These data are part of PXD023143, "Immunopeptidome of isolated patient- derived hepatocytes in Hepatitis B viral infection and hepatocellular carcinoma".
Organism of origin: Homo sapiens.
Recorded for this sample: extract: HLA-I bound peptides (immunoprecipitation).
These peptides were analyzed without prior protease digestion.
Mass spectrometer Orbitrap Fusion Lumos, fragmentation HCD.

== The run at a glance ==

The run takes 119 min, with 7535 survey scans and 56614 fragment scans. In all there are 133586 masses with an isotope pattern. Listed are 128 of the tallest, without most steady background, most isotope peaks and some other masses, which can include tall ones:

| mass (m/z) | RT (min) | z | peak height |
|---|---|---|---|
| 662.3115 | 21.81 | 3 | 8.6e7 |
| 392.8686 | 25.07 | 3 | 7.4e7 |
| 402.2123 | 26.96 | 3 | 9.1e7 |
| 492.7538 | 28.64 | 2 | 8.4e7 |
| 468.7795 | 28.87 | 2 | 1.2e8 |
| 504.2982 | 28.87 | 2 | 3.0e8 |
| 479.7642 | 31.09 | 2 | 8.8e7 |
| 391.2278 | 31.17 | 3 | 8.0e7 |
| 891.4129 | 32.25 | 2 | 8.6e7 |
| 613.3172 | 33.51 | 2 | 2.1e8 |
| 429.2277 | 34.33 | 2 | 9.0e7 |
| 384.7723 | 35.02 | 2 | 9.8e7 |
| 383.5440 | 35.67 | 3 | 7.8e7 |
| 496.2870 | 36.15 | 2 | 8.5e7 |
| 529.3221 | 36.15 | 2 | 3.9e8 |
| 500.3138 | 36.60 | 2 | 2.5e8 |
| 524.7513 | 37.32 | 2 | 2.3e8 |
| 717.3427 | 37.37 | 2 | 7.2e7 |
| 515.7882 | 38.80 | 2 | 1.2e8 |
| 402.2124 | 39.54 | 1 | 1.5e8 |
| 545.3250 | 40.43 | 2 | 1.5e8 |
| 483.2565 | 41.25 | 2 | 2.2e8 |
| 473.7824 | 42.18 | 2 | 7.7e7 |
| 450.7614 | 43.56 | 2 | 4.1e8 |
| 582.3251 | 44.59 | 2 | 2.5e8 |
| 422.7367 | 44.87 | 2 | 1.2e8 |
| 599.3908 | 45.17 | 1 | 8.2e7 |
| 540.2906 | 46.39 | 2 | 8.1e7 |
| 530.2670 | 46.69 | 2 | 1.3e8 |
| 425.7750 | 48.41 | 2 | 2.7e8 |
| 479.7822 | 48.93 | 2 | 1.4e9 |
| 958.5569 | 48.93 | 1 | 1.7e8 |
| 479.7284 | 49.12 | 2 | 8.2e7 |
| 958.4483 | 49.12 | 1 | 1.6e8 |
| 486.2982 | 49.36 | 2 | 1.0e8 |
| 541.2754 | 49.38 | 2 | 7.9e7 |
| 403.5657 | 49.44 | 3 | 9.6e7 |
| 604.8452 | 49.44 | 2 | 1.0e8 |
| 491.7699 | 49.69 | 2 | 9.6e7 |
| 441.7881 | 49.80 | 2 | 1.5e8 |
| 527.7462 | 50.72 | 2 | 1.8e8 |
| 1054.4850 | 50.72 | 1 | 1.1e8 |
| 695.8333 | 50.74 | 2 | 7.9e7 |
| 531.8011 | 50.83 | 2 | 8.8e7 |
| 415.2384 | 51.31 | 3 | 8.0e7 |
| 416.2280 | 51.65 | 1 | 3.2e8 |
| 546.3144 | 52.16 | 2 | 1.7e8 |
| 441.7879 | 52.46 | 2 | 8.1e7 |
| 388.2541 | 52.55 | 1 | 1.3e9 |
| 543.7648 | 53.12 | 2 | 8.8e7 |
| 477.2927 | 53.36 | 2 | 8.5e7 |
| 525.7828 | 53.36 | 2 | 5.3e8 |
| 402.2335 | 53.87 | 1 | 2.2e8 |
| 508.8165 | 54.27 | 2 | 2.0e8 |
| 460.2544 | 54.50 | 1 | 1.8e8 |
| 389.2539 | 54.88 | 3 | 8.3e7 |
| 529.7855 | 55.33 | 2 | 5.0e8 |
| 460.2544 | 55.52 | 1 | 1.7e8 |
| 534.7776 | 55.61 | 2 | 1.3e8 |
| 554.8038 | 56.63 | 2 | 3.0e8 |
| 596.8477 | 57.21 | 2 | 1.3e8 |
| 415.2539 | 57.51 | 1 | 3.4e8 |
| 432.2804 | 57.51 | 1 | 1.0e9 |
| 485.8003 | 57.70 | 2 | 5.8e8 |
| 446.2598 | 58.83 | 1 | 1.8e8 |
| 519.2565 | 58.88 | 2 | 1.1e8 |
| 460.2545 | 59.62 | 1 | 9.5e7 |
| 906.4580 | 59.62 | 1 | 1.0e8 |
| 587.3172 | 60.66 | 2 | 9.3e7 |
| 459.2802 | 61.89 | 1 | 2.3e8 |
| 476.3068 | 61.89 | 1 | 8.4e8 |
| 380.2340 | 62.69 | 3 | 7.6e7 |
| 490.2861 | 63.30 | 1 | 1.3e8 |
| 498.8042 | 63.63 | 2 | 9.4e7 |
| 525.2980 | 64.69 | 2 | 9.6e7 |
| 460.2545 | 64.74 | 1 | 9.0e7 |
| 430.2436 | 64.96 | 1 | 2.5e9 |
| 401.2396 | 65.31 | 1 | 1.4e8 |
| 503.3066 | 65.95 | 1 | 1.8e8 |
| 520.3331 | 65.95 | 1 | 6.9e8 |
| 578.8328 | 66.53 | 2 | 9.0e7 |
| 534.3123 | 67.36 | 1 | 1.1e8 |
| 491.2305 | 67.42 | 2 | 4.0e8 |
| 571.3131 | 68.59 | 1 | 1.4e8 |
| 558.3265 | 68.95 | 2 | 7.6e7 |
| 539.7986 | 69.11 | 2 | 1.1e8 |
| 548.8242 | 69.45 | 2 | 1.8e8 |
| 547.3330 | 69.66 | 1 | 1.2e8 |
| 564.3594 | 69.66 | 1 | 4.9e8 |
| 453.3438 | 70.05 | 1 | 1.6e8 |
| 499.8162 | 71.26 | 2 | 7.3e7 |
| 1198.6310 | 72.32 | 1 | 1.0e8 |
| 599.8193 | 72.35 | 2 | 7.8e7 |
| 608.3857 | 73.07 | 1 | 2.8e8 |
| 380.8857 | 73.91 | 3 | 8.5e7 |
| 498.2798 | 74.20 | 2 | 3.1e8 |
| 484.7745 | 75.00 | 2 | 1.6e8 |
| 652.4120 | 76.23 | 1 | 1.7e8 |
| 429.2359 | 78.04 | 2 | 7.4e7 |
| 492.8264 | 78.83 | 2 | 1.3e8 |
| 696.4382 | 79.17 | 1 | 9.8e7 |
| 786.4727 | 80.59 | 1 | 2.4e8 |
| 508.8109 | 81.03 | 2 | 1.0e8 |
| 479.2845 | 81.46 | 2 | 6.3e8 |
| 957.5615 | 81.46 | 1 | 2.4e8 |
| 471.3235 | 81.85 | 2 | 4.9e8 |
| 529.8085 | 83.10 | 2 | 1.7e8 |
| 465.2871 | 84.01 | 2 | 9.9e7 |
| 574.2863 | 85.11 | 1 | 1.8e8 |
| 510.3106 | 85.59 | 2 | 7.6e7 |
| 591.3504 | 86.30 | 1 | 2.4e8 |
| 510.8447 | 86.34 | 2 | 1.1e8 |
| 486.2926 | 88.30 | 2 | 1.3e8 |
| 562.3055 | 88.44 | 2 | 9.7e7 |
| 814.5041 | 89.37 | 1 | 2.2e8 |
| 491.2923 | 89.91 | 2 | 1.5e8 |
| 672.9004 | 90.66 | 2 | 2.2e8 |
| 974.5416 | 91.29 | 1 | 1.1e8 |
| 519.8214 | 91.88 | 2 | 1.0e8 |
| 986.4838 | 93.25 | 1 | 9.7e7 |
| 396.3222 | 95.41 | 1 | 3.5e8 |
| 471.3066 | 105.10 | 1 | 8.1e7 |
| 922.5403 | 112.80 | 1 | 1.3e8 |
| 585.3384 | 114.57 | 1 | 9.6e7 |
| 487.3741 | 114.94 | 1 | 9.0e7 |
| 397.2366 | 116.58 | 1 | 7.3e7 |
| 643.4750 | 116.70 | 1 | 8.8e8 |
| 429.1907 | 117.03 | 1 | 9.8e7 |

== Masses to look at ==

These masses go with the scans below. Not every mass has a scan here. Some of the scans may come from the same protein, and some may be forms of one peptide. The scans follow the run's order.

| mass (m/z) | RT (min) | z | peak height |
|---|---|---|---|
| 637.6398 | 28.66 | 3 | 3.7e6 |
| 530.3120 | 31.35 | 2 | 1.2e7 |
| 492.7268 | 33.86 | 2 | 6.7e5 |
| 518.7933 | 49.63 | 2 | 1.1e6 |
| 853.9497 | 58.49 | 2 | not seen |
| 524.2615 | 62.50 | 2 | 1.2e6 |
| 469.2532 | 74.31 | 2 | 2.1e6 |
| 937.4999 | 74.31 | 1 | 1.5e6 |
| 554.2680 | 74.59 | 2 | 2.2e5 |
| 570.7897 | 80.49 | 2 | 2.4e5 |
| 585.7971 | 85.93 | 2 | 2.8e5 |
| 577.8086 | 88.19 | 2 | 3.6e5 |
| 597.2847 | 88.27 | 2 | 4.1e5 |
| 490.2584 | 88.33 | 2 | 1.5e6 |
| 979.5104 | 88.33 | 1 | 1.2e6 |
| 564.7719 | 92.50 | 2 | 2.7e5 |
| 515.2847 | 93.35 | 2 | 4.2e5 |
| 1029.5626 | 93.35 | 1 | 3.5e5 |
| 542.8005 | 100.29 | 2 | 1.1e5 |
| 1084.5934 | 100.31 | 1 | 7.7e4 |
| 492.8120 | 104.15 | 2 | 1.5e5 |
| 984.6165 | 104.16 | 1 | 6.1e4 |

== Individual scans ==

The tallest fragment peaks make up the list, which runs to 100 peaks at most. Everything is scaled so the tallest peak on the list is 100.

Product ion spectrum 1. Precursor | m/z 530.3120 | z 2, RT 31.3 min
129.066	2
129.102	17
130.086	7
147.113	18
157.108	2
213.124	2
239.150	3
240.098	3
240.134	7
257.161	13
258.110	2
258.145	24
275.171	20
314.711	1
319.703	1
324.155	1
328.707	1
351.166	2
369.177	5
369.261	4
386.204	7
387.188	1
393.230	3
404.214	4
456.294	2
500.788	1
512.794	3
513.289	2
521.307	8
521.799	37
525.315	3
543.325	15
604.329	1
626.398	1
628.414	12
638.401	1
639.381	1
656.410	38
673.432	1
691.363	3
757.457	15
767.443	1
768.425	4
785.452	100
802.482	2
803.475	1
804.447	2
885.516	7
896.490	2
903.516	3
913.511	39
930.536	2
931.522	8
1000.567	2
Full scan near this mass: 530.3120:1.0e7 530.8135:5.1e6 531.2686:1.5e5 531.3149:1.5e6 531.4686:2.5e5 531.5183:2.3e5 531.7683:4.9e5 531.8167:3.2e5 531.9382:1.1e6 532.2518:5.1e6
Proposed sequence: RVISSIEQK [0.75] / RVLSSIEQK [0.25]
Mass alone cannot separate the I and L versions.
Protein: 14-3-3 protein eta (YWHAH, Q04917) (or a close relative)
Peak annotations (top candidate):
  785.452 b7
  913.511 b8
  656.410 b6
  521.799 parent-NH3++
  258.145 y2-NH3
  275.171 y2
  147.113 y1
  129.102 y1-H2O
  543.325 b5
  757.457 a7
  257.161 y2-H2O
  628.414 a6
  521.307 parent-H2O++
  386.204 y3-H2O
  130.086 y1-NH3
  885.516 a8
  404.214 y3
  369.261 b3
  768.425 b7-NH3
  525.315 b5-H2O
  393.230 b7++
  239.150 b2-NH3
  903.516 y8
  240.098 internal EQ-H2O
  691.363 y6
  456.294 b4
  258.110 internal EQ
  804.447 y7
  896.490 b8-NH3
  328.707 b6++
  319.703 b6-H2O++
  639.381 b6-NH3
  638.401 b6-H2O
  767.443 b7-H2O
  387.188 y3-NH3
  604.329 y5

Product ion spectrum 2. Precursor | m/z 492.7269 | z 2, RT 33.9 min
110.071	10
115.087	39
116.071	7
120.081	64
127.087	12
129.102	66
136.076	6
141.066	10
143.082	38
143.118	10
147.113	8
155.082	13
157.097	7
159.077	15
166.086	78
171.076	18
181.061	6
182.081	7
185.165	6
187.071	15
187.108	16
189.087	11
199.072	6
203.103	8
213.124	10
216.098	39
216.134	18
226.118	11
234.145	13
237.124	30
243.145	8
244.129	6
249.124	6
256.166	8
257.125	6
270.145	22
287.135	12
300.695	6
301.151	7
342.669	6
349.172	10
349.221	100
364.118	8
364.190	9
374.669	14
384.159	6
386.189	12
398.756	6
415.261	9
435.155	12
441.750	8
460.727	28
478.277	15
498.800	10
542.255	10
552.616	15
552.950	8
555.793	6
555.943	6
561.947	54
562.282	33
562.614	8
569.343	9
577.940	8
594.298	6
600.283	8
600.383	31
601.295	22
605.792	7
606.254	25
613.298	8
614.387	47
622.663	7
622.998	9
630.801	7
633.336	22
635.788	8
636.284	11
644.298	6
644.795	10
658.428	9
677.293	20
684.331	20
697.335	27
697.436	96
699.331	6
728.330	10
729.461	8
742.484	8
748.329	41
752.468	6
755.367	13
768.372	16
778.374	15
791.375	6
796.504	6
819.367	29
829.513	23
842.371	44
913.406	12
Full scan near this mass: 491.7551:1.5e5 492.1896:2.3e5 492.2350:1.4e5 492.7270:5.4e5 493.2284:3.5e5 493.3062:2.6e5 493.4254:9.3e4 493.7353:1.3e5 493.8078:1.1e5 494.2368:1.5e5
Proposed sequence: AANKSEM[+15.9949]AF [0.99]
Protein: Melanoma-associated antigen D1 (MAGED1, Q9Y5V3)
Peak annotations:
  166.086 y1
  120.081 immonium F
  842.371 y7
  748.329 b7
  115.087 a2
  143.082 b2
  237.124 y2
  819.367 b8
  460.727 parent-CH4SO++
  601.295 b6
  684.331 b7-CH4SO
  778.374 y7-CH4SO
  374.669 b7++
  755.367 b8-CH4SO
  913.406 y8
  435.155 internal SEM[+15.9949]A
  728.330 y6
  364.118 internal SEM[+15.9949]
  301.151 b6++
  791.375 a8
  257.125 b3
  384.159 y3
Another precursor seems to contribute: GVSKPIGISK, charge 2, m/z 493.31; its peaks: y1 147.113, b2 157.097, y2 234.145, b3 244.129, y6 614.387, y7 742.484, b8 752.468, y8 829.513

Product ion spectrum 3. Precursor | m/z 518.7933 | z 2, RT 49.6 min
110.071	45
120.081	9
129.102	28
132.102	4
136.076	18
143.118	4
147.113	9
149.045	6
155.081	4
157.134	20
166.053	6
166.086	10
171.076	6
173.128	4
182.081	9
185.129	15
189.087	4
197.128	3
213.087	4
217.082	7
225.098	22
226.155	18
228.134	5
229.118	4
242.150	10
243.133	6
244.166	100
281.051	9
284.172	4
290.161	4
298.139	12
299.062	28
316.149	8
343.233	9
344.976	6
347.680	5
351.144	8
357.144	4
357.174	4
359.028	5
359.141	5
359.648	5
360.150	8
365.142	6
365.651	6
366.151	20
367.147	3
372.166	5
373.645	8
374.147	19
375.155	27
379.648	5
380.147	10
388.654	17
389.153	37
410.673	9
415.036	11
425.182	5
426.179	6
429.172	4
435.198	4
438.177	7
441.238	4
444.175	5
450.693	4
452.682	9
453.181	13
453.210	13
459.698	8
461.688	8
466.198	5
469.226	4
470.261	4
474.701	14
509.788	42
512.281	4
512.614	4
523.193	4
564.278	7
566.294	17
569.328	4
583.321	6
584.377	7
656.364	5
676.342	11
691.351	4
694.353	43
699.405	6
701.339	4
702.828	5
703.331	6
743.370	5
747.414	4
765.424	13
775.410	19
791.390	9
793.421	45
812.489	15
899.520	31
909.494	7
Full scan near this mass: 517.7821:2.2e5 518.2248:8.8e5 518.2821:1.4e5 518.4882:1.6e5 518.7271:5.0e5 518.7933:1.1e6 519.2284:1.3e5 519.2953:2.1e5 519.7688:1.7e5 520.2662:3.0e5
Proposed sequence: HSLDIQVPK [0.99]
Protein: ATP-binding cassette sub-family C member 3 (ABCC3, O15438)
Peak annotations:
  244.166 y2
  793.421 b7
  110.071 immonium H
  694.353 b6
  509.788 parent-H2O++
  899.520 y8
  129.102 y1-H2O
  225.098 b2
  775.410 b7-H2O
  226.155 y2-H2O
  566.294 b5
  812.489 y7
  453.210 b4
  765.424 a7
  298.139 internal SLD-H2O
  676.342 b6-H2O
  147.113 y1
  343.233 y3
  316.149 internal SLD
  584.377 y5
  699.405 y6
  347.680 b6++
  357.174 internal DIQ
  470.261 internal LDIQ
  435.198 b4-H2O

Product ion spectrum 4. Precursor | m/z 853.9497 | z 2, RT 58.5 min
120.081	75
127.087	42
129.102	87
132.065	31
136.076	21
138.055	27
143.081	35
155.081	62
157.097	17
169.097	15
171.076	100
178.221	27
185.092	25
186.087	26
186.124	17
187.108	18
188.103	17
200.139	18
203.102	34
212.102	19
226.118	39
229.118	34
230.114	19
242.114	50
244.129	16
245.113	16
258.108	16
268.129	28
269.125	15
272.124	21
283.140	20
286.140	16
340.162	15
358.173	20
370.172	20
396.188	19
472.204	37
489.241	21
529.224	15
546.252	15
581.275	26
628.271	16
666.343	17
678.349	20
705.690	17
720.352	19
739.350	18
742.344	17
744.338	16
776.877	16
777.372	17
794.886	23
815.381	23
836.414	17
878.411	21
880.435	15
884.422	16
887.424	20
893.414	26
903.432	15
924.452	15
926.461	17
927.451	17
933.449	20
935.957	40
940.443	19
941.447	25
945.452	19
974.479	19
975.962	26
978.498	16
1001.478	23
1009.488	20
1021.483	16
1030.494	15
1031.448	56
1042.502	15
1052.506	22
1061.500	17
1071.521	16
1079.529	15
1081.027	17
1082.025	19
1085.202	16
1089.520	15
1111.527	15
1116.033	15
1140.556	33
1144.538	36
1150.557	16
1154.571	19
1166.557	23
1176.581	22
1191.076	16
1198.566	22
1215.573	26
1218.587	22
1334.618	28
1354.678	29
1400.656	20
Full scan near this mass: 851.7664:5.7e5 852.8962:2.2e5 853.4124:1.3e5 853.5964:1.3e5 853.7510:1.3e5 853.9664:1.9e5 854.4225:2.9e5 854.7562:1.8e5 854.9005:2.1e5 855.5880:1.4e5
Proposed sequence: unknown

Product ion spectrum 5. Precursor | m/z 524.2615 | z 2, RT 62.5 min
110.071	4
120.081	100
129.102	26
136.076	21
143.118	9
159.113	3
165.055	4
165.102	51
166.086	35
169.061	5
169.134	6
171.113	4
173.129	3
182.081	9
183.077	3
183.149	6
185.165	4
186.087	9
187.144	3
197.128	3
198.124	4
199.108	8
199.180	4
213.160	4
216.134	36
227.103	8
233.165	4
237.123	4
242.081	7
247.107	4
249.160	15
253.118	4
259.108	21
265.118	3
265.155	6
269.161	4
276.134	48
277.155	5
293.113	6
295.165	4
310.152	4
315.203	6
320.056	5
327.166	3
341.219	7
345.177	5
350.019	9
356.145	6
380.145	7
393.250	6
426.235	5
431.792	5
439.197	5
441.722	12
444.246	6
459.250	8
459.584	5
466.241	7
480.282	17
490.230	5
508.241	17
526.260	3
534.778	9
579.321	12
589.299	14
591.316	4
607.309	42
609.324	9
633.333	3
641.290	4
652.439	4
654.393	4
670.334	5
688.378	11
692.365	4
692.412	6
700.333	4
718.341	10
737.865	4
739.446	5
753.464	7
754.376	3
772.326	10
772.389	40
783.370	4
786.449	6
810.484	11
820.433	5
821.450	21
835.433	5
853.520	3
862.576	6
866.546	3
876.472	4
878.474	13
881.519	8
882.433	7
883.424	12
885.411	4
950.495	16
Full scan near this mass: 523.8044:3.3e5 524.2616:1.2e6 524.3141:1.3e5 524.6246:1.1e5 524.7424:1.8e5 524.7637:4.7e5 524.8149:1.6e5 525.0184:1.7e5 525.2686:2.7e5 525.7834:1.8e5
Proposed sequence: FQYESKVF [0.99]
Protein: 14-3-3 protein eta (YWHAH, Q04917)
Peak annotations:
  120.081 immonium F
  276.134 b2
  772.389 y6
  166.086 y1
  259.108 b2-NH3
  136.076 immonium Y
  480.282 y4
  508.241 internal YESK
  883.424 y7-NH3
  441.722 b7++
  609.324 y5
  882.433 b7
  380.145 internal YES
  444.246 internal ESKV
  315.203 internal SKV
  265.155 y2
  393.250 y3
  345.177 internal ESK
  439.197 b3
  591.316 y5-H2O
  783.370 b6
  327.166 internal ESK-H2O
  754.376 y6-H2O

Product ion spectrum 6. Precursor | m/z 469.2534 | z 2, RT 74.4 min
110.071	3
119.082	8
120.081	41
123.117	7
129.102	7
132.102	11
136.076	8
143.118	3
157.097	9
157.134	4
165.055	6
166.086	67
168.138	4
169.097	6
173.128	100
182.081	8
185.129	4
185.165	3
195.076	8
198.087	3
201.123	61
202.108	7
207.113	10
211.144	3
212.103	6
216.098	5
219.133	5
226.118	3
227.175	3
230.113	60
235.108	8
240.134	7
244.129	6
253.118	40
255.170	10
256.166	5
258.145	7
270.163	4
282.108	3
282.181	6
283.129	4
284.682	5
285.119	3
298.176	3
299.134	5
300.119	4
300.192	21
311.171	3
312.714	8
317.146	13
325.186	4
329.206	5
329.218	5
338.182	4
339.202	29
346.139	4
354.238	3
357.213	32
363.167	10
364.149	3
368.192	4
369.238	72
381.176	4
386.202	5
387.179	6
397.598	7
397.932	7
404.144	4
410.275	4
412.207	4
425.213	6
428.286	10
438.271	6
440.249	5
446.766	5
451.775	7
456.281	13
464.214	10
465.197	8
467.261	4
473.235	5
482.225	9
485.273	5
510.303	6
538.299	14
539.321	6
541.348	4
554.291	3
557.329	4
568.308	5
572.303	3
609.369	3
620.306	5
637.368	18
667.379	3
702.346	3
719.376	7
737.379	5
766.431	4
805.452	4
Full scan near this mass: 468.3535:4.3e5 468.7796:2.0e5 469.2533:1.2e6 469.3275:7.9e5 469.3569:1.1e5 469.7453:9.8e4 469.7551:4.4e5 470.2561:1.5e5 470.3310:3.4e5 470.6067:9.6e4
Proposed sequence: SLVGVTQSF [0.99]
Protein: Neurabin-2 (PPP1R9B, Q96SB3)
Peak annotations:
  173.128 a2
  166.086 y1
  201.123 b2
  230.113 internal TQ
  120.081 immonium F
  253.118 y2
  357.213 b4
  339.202 b4-H2O
  300.192 b3
  317.146 internal TQS
  456.281 b5
  428.286 a5
  363.167 y3-H2O
  464.214 y4-H2O
  482.225 y4
  157.097 internal VG
  235.108 y2-H2O
  465.197 y4-NH3
  240.134 internal GVT-H2O
  258.145 internal GVT
  129.102 internal VG-CO
  719.376 y7-H2O
  438.271 b5-H2O
  212.103 internal TQ-H2O
  539.321 b6-H2O
  282.181 b3-H2O
  299.134 internal TQS-H2O
  620.306 y6-H2O
  216.098 internal QS
  737.379 y7
  386.202 internal GVTQ
  329.218 a4
  256.166 internal VGV
  381.176 y3
  557.329 b6
  667.379 b7-H2O
  364.149 y3-NH3
  198.087 internal QS-H2O

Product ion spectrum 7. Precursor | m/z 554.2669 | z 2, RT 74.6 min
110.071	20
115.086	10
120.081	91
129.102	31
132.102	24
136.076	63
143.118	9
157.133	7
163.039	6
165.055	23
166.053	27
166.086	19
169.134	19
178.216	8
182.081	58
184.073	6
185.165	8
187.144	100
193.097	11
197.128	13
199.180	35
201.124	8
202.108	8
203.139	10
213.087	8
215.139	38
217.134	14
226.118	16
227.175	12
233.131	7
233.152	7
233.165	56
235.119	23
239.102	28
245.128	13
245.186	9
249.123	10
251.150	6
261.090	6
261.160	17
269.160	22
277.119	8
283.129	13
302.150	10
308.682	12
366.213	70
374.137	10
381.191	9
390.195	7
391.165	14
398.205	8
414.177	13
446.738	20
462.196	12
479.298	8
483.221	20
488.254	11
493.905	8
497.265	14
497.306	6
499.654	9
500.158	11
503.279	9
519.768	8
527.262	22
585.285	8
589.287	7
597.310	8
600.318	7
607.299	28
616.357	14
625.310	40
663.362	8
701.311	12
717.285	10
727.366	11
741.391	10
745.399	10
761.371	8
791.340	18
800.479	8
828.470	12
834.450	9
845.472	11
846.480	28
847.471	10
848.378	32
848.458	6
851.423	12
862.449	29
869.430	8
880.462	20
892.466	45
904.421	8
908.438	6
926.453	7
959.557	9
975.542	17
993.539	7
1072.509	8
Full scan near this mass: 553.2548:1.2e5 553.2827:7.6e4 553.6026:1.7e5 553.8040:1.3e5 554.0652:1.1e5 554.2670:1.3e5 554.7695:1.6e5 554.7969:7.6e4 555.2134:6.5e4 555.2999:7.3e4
Proposed sequence: HPFGSVPFGY [0.75]
Protein: Sterol 26-hydroxylase, mitochondrial (CYP27A1, Q02318), if the peptide is right
Peak annotations:
  120.081 immonium F
  136.076 immonium Y
  182.081 y1
  625.310 b6
  607.299 b6-H2O
  239.102 y2
  235.119 b2
  483.221 y4
  110.071 immonium H
  851.423 b8-H2O
  488.254 internal PFGSV
  302.150 internal PFG
  869.430 b8
  597.310 a6
  926.453 b9
  908.438 b9-H2O

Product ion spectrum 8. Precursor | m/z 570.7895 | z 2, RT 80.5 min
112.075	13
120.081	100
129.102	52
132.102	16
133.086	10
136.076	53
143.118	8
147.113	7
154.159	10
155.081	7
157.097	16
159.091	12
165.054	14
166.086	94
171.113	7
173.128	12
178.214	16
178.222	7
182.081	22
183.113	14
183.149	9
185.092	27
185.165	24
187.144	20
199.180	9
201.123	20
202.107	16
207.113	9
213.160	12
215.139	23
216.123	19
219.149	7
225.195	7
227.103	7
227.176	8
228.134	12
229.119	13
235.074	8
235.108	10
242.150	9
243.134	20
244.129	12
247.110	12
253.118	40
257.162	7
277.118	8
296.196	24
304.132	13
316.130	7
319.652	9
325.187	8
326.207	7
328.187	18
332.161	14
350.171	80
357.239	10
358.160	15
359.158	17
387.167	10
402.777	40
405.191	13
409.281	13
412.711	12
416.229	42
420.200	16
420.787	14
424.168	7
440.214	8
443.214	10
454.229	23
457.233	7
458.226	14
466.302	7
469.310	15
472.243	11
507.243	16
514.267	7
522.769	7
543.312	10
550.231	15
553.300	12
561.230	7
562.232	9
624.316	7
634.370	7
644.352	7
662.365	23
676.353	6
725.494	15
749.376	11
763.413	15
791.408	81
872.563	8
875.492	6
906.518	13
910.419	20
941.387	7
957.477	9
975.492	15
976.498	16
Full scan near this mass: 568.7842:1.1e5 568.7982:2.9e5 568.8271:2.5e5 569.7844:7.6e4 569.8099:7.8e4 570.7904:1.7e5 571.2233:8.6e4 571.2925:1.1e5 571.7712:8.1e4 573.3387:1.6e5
Proposed sequence: KLYAWEPSF [0.99]
Protein: ATP-binding cassette sub-family C member 3 (ABCC3, O15438)
Peak annotations:
  120.081 immonium F
  166.086 y1
  791.408 b6
  350.171 y3
  136.076 immonium Y
  253.118 y2
  662.365 b5
  976.498 b8 isotope
  763.413 a6
  975.492 b8
  550.231 internal YAWE
  332.161 y3-H2O
  159.091 immonium W
  235.108 y2-H2O
  387.167 internal AWE
  957.477 b8-H2O
  644.352 b5-H2O
  634.370 a5

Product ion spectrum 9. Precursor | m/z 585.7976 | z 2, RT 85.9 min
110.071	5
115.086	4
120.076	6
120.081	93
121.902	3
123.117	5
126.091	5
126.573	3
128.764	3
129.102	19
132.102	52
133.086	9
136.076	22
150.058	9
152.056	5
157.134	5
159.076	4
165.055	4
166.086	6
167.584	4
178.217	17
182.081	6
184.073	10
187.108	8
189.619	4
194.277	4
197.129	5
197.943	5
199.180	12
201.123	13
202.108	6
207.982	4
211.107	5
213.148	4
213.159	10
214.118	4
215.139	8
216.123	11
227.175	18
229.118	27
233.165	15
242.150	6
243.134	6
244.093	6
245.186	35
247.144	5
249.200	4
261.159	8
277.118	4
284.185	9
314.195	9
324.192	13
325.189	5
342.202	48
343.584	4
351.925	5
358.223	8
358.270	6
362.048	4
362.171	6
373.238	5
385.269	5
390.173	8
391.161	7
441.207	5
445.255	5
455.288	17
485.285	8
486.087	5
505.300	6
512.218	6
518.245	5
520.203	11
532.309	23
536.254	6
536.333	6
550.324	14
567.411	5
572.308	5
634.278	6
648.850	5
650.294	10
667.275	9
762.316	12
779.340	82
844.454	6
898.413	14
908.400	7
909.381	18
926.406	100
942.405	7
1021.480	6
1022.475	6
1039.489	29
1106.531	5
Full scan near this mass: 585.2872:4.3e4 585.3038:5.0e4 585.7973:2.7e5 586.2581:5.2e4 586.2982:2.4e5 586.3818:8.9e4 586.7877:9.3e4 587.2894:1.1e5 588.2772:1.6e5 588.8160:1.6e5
Proposed sequence: KMFENEFLL [0.99]
Protein: Active breakpoint cluster region-related protein (ABR, Q12979)
Peak annotations:
  926.406 b7
  120.081 immonium F
  779.340 b6
  132.102 y1
  245.186 y2
  1039.489 b8
  227.175 y2-H2O
  909.381 b7-NH3
  233.165 internal FL-CO
  898.413 a7
  762.316 b6-NH3
  520.203 internal FENE
  650.294 b5
  390.173 b6++
  261.159 internal FL
  391.161 internal FEN
  908.400 b7-H2O
  1022.475 b8-H2O isotope
  244.093 internal EN
  536.254 b4
  1021.480 b8-H2O
  518.245 b4-H2O
  277.118 internal FE

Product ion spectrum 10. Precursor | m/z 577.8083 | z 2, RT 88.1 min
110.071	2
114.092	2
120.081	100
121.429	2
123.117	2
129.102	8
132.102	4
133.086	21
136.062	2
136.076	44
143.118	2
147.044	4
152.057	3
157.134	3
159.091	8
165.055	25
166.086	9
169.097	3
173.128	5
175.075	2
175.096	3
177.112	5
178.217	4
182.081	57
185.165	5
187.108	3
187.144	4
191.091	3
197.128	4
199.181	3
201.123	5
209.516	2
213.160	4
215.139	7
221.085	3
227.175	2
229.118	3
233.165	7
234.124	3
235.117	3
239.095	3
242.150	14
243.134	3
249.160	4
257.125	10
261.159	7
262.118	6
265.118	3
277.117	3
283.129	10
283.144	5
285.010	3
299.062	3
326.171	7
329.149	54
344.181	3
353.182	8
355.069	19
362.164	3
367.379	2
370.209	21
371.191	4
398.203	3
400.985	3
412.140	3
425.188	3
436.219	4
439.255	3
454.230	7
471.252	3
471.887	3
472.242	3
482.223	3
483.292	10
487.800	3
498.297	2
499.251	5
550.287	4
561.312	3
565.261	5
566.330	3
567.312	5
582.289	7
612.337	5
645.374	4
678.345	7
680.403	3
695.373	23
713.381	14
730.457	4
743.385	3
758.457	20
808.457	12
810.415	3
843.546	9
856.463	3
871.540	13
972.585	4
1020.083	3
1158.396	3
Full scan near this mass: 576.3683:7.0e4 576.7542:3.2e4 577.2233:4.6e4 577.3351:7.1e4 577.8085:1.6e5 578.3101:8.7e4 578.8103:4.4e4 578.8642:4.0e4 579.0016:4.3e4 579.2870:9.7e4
Proposed sequence: IQQIETIFY [0.99]
Protein: Active breakpoint cluster region-related protein (ABR, Q12979)
Peak annotations:
  120.081 immonium F
  182.081 y1
  329.149 y2
  136.076 immonium Y
  695.373 b6-H2O
  370.209 b3
  242.150 b2
  713.381 b6
  808.457 b7-H2O
  483.292 b4
  257.125 internal QQ
  353.182 b3-NH3
  261.159 internal IF
  215.139 internal TI
  233.165 internal IF-CO
  326.171 internal IET-H2O
  499.251 internal QQIE
  612.337 b5
  187.144 internal TI-CO
  197.128 internal TI-H2O
  371.191 internal QIE
  472.242 internal QIET
  344.181 internal IET
  243.134 internal IE

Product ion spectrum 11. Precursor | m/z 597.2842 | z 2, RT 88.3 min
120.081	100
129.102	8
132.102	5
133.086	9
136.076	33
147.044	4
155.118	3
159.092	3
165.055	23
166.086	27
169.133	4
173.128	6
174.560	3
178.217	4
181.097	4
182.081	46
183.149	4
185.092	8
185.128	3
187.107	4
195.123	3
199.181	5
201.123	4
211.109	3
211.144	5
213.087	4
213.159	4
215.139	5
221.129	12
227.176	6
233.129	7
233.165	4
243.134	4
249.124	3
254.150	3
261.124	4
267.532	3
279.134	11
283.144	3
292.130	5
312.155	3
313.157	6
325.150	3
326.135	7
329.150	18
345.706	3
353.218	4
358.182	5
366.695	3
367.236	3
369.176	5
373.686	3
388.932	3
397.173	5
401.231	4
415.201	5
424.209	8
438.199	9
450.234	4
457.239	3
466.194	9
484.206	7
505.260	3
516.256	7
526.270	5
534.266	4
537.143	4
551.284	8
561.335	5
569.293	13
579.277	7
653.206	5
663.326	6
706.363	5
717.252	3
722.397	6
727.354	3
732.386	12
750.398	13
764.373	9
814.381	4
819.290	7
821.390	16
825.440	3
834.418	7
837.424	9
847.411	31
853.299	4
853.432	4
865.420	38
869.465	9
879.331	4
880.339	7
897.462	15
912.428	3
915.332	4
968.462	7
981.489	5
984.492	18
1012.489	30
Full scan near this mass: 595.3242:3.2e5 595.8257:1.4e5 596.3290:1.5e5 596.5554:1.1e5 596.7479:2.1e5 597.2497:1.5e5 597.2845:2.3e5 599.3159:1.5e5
Proposed sequence: DPFRFTTFY [0.99]
Protein: ATP-binding cassette sub-family C member 3 (ABCC3, O15438)
Peak annotations:
  120.081 immonium F
  182.081 y1
  865.420 b7
  136.076 immonium Y
  847.411 b7-H2O
  1012.489 b8
  329.150 y2
  984.492 a8
  750.398 internal PFRFTT
  221.129 internal FT-CO
  764.373 b6
  837.424 a7
  424.209 b7-H2O++
  185.092 a2
  516.256 b4
  834.418 y6
  663.326 b5
  981.489 y7
  401.231 internal PFR
  213.087 b2
  249.124 internal FT
  373.686 b6-H2O++

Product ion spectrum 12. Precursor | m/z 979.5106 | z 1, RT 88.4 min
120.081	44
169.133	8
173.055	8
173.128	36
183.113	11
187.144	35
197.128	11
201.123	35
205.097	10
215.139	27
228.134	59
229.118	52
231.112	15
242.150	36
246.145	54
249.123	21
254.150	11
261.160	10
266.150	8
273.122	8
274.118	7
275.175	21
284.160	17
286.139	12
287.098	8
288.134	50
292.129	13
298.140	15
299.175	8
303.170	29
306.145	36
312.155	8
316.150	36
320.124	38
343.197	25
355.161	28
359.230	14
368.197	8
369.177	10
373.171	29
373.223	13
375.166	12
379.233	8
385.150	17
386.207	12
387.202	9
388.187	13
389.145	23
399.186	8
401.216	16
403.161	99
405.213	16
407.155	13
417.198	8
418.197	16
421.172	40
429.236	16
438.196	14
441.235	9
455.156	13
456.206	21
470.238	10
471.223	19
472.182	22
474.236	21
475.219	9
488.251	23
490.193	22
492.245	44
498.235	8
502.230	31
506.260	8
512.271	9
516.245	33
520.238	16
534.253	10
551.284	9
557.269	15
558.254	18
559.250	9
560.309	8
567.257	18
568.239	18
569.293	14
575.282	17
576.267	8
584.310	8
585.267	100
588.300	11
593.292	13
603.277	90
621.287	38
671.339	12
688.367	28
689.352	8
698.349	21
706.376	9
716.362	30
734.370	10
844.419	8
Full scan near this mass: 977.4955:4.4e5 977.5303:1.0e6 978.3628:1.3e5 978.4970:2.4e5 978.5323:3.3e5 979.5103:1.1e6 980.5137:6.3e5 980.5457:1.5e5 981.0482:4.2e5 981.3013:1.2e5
Proposed sequence: SLDGFTIQV [0.98]
Protein: 2'-5'-oligoadenylate synthase 2 (OAS2, P29728)
Peak annotations:
  603.277 b6-H2O
  228.134 y2-H2O
  246.145 y2
  288.134 internal GFT-H2O
  120.081 immonium F
  492.245 a5
  421.172 internal DGFT
  320.124 internal DGF
  621.287 b6
  173.128 a2
  306.145 internal GFT
  316.150 b3
  201.123 b2
  502.230 b5-H2O
  716.362 b7-H2O
  373.171 b4
  355.161 b4-H2O
  343.197 internal TIQ
  520.238 b5
  359.230 y3
  593.292 a6
  286.139 internal LDG
  734.370 b7
  706.376 a7
  844.419 b8-H2O

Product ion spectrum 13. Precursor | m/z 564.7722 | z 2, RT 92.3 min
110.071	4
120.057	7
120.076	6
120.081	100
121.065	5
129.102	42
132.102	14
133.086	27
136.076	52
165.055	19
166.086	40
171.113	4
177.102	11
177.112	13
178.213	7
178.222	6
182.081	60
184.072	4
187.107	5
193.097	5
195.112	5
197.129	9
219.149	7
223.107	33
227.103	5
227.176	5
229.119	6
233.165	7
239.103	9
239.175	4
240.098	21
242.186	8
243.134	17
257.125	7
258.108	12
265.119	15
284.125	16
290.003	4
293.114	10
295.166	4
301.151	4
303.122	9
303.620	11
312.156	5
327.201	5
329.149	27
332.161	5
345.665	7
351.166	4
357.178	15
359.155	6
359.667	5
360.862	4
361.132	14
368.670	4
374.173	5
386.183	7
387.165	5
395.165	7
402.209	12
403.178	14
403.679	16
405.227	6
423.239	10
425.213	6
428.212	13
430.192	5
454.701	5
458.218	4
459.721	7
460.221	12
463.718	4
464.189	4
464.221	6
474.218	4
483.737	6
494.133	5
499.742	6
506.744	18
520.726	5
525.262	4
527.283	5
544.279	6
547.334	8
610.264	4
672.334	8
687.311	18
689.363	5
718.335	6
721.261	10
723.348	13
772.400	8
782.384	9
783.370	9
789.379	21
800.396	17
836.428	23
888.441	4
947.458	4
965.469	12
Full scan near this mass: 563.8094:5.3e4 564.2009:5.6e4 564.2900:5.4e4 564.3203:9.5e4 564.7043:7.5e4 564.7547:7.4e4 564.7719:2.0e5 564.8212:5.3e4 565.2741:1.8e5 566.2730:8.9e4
Proposed sequence: YEIHKEFY [0.85]
Protein: Active breakpoint cluster region-related protein (ABR, Q12979) (or a close relative)
Peak annotations:
  120.081 immonium F
  182.081 y1
  136.076 immonium Y
  329.149 y2
  836.428 y6
  800.396 b6
  265.119 a2
  723.348 y5
  965.469 y7
  293.114 b2
  782.384 b6-H2O
  783.370 b6-NH3
  772.400 a6
  947.458 b7
  110.071 immonium H

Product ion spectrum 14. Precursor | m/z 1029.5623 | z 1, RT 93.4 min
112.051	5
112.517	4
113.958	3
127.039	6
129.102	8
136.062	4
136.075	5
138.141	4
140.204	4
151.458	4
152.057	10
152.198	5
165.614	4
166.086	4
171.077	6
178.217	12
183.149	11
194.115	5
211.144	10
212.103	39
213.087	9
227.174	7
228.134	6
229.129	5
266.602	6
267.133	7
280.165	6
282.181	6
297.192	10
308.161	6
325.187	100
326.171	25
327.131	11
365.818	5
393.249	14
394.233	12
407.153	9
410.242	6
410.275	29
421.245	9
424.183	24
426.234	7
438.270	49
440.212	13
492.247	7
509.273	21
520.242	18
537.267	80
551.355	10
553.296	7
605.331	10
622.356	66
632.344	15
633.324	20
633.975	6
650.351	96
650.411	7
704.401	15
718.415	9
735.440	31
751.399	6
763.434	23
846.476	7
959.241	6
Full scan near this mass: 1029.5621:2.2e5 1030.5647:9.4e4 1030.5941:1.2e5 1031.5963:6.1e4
Proposed sequence: LPDPNLITF [0.99]
Protein: Active breakpoint cluster region-related protein (ABR, Q12979)
Peak annotations:
  325.187 internal PNL
  650.351 b6
  537.267 b5
  622.356 a6
  438.270 internal PNLI
  735.440 a7
  326.171 b3
  424.183 internal PDPN
  763.434 b7
  509.273 a5
  633.324 b6-NH3
  520.242 b5-NH3
  704.401 y6
  632.344 b6-H2O
  440.212 internal DPNL
  183.149 a2
  327.131 internal DPN
  211.144 b2
  267.133 y2
  846.476 b8-H2O
  166.086 y1

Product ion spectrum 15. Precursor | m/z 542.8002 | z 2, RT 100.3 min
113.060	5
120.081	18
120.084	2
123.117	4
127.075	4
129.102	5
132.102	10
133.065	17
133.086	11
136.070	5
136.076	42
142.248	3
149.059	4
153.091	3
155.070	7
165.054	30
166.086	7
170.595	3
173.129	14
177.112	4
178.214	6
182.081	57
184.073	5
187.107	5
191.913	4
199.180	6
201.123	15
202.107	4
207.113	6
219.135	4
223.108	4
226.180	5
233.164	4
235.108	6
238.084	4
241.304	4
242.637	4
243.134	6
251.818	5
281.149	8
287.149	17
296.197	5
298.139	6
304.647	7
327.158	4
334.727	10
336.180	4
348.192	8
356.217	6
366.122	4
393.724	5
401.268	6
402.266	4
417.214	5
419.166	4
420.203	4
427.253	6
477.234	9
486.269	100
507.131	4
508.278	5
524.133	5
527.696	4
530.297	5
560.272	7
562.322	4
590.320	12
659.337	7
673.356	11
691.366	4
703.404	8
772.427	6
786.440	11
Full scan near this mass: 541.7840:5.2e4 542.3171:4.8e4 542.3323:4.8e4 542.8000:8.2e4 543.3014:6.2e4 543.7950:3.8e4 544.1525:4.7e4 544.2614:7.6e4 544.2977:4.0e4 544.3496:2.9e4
Proposed sequence: YALELLTVY [0.99]
Protein: 2'-5'-oligoadenylate synthase 2 (OAS2, P29728) (or a close relative)
Peak annotations:
  182.081 y1
  136.076 immonium Y
  590.320 b5
  786.440 b7-H2O
  477.234 b4
  348.192 b3
  281.149 y2
  703.404 b6
  427.253 internal ALEL
  235.108 b2
  207.113 a2
  356.217 internal LEL
  562.322 a5

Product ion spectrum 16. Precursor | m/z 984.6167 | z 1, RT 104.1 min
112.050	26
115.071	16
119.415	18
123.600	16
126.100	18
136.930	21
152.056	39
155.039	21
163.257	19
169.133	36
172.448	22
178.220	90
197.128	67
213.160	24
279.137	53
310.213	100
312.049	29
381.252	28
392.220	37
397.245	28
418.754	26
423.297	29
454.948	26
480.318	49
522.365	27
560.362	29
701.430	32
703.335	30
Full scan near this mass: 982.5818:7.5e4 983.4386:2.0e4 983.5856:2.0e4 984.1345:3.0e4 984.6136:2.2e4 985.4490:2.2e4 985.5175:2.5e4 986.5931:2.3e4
Proposed sequence: VLAPVILM[+15.9949]L [0.99]
Protein: ATP-binding cassette sub-family C member 3 (ABCC3, O15438)
Peak annotations:
  310.213 internal PVI
  279.137 y2
  480.318 b5
  392.220 y3
  701.430 y6
  423.297 internal PVIL
  381.252 b4
  213.160 b2

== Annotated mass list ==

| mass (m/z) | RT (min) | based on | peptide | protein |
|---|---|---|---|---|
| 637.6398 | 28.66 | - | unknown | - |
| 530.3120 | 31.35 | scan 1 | RVISSIEQK (I or L uncertain) | YWHAH (or a close relative) |
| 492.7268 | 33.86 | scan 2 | AANKSEM[+15.9949]AF | MAGED1 |
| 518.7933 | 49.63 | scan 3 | HSLDIQVPK | ABCC3 |
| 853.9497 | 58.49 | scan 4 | unknown | - |
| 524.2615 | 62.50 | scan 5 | FQYESKVF | YWHAH |
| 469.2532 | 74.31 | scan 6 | SLVGVTQSF | PPP1R9B |
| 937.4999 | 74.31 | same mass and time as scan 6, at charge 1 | SLVGVTQSF | PPP1R9B |
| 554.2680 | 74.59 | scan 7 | HPFGSVPFGY (uncertain) | CYP27A1, if the peptide is right |
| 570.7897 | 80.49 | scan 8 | KLYAWEPSF | ABCC3 |
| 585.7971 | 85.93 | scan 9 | KMFENEFLL | ABR |
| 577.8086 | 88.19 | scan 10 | IQQIETIFY | ABR |
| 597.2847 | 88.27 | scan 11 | DPFRFTTFY | ABCC3 |
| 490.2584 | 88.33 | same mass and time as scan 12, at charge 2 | SLDGFTIQV | OAS2 |
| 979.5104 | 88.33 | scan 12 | SLDGFTIQV | OAS2 |
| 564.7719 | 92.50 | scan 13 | YEIHKEFY | ABR (or a close relative) |
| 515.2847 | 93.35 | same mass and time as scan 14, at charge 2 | LPDPNLITF | ABR |
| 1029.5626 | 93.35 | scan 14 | LPDPNLITF | ABR |
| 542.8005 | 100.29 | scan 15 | YALELLTVY | OAS2 (or a close relative) |
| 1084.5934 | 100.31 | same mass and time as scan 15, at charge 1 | YALELLTVY | OAS2 (or a close relative) |
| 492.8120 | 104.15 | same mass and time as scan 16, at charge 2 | VLAPVILM[+15.9949]L | ABCC3 |
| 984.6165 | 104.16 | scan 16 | VLAPVILM[+15.9949]L | ABCC3 |

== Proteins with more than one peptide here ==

- Scans 1 and 5: 2 peptides of 14-3-3 protein eta (YWHAH, Q04917). These scans cover residues 61-69 and 115-122 of its 246 residues. 1 of the peptides could also come from a close relative.
- Scans 3, 8, 11 and 16: 4 peptides of ATP-binding cassette sub-family C member 3 (ABCC3, O15438). These scans cover residues 167-175, 502-510, 645-653 and 1082-1090 of its 1527 residues.
- Scans 9, 10, 13 and 14: 4 peptides of Active breakpoint cluster region-related protein (ABR, Q12979). These scans cover residues 133-141, 147-154, 410-418 and 764-772 of its 859 residues. 1 of the peptides could also come from a close relative.
- Scans 12 and 15: 2 peptides of 2'-5'-oligoadenylate synthase 2 (OAS2, P29728). These scans cover residues 123-131 and 223-231 of its 719 residues. 1 of the peptides could also come from a close relative.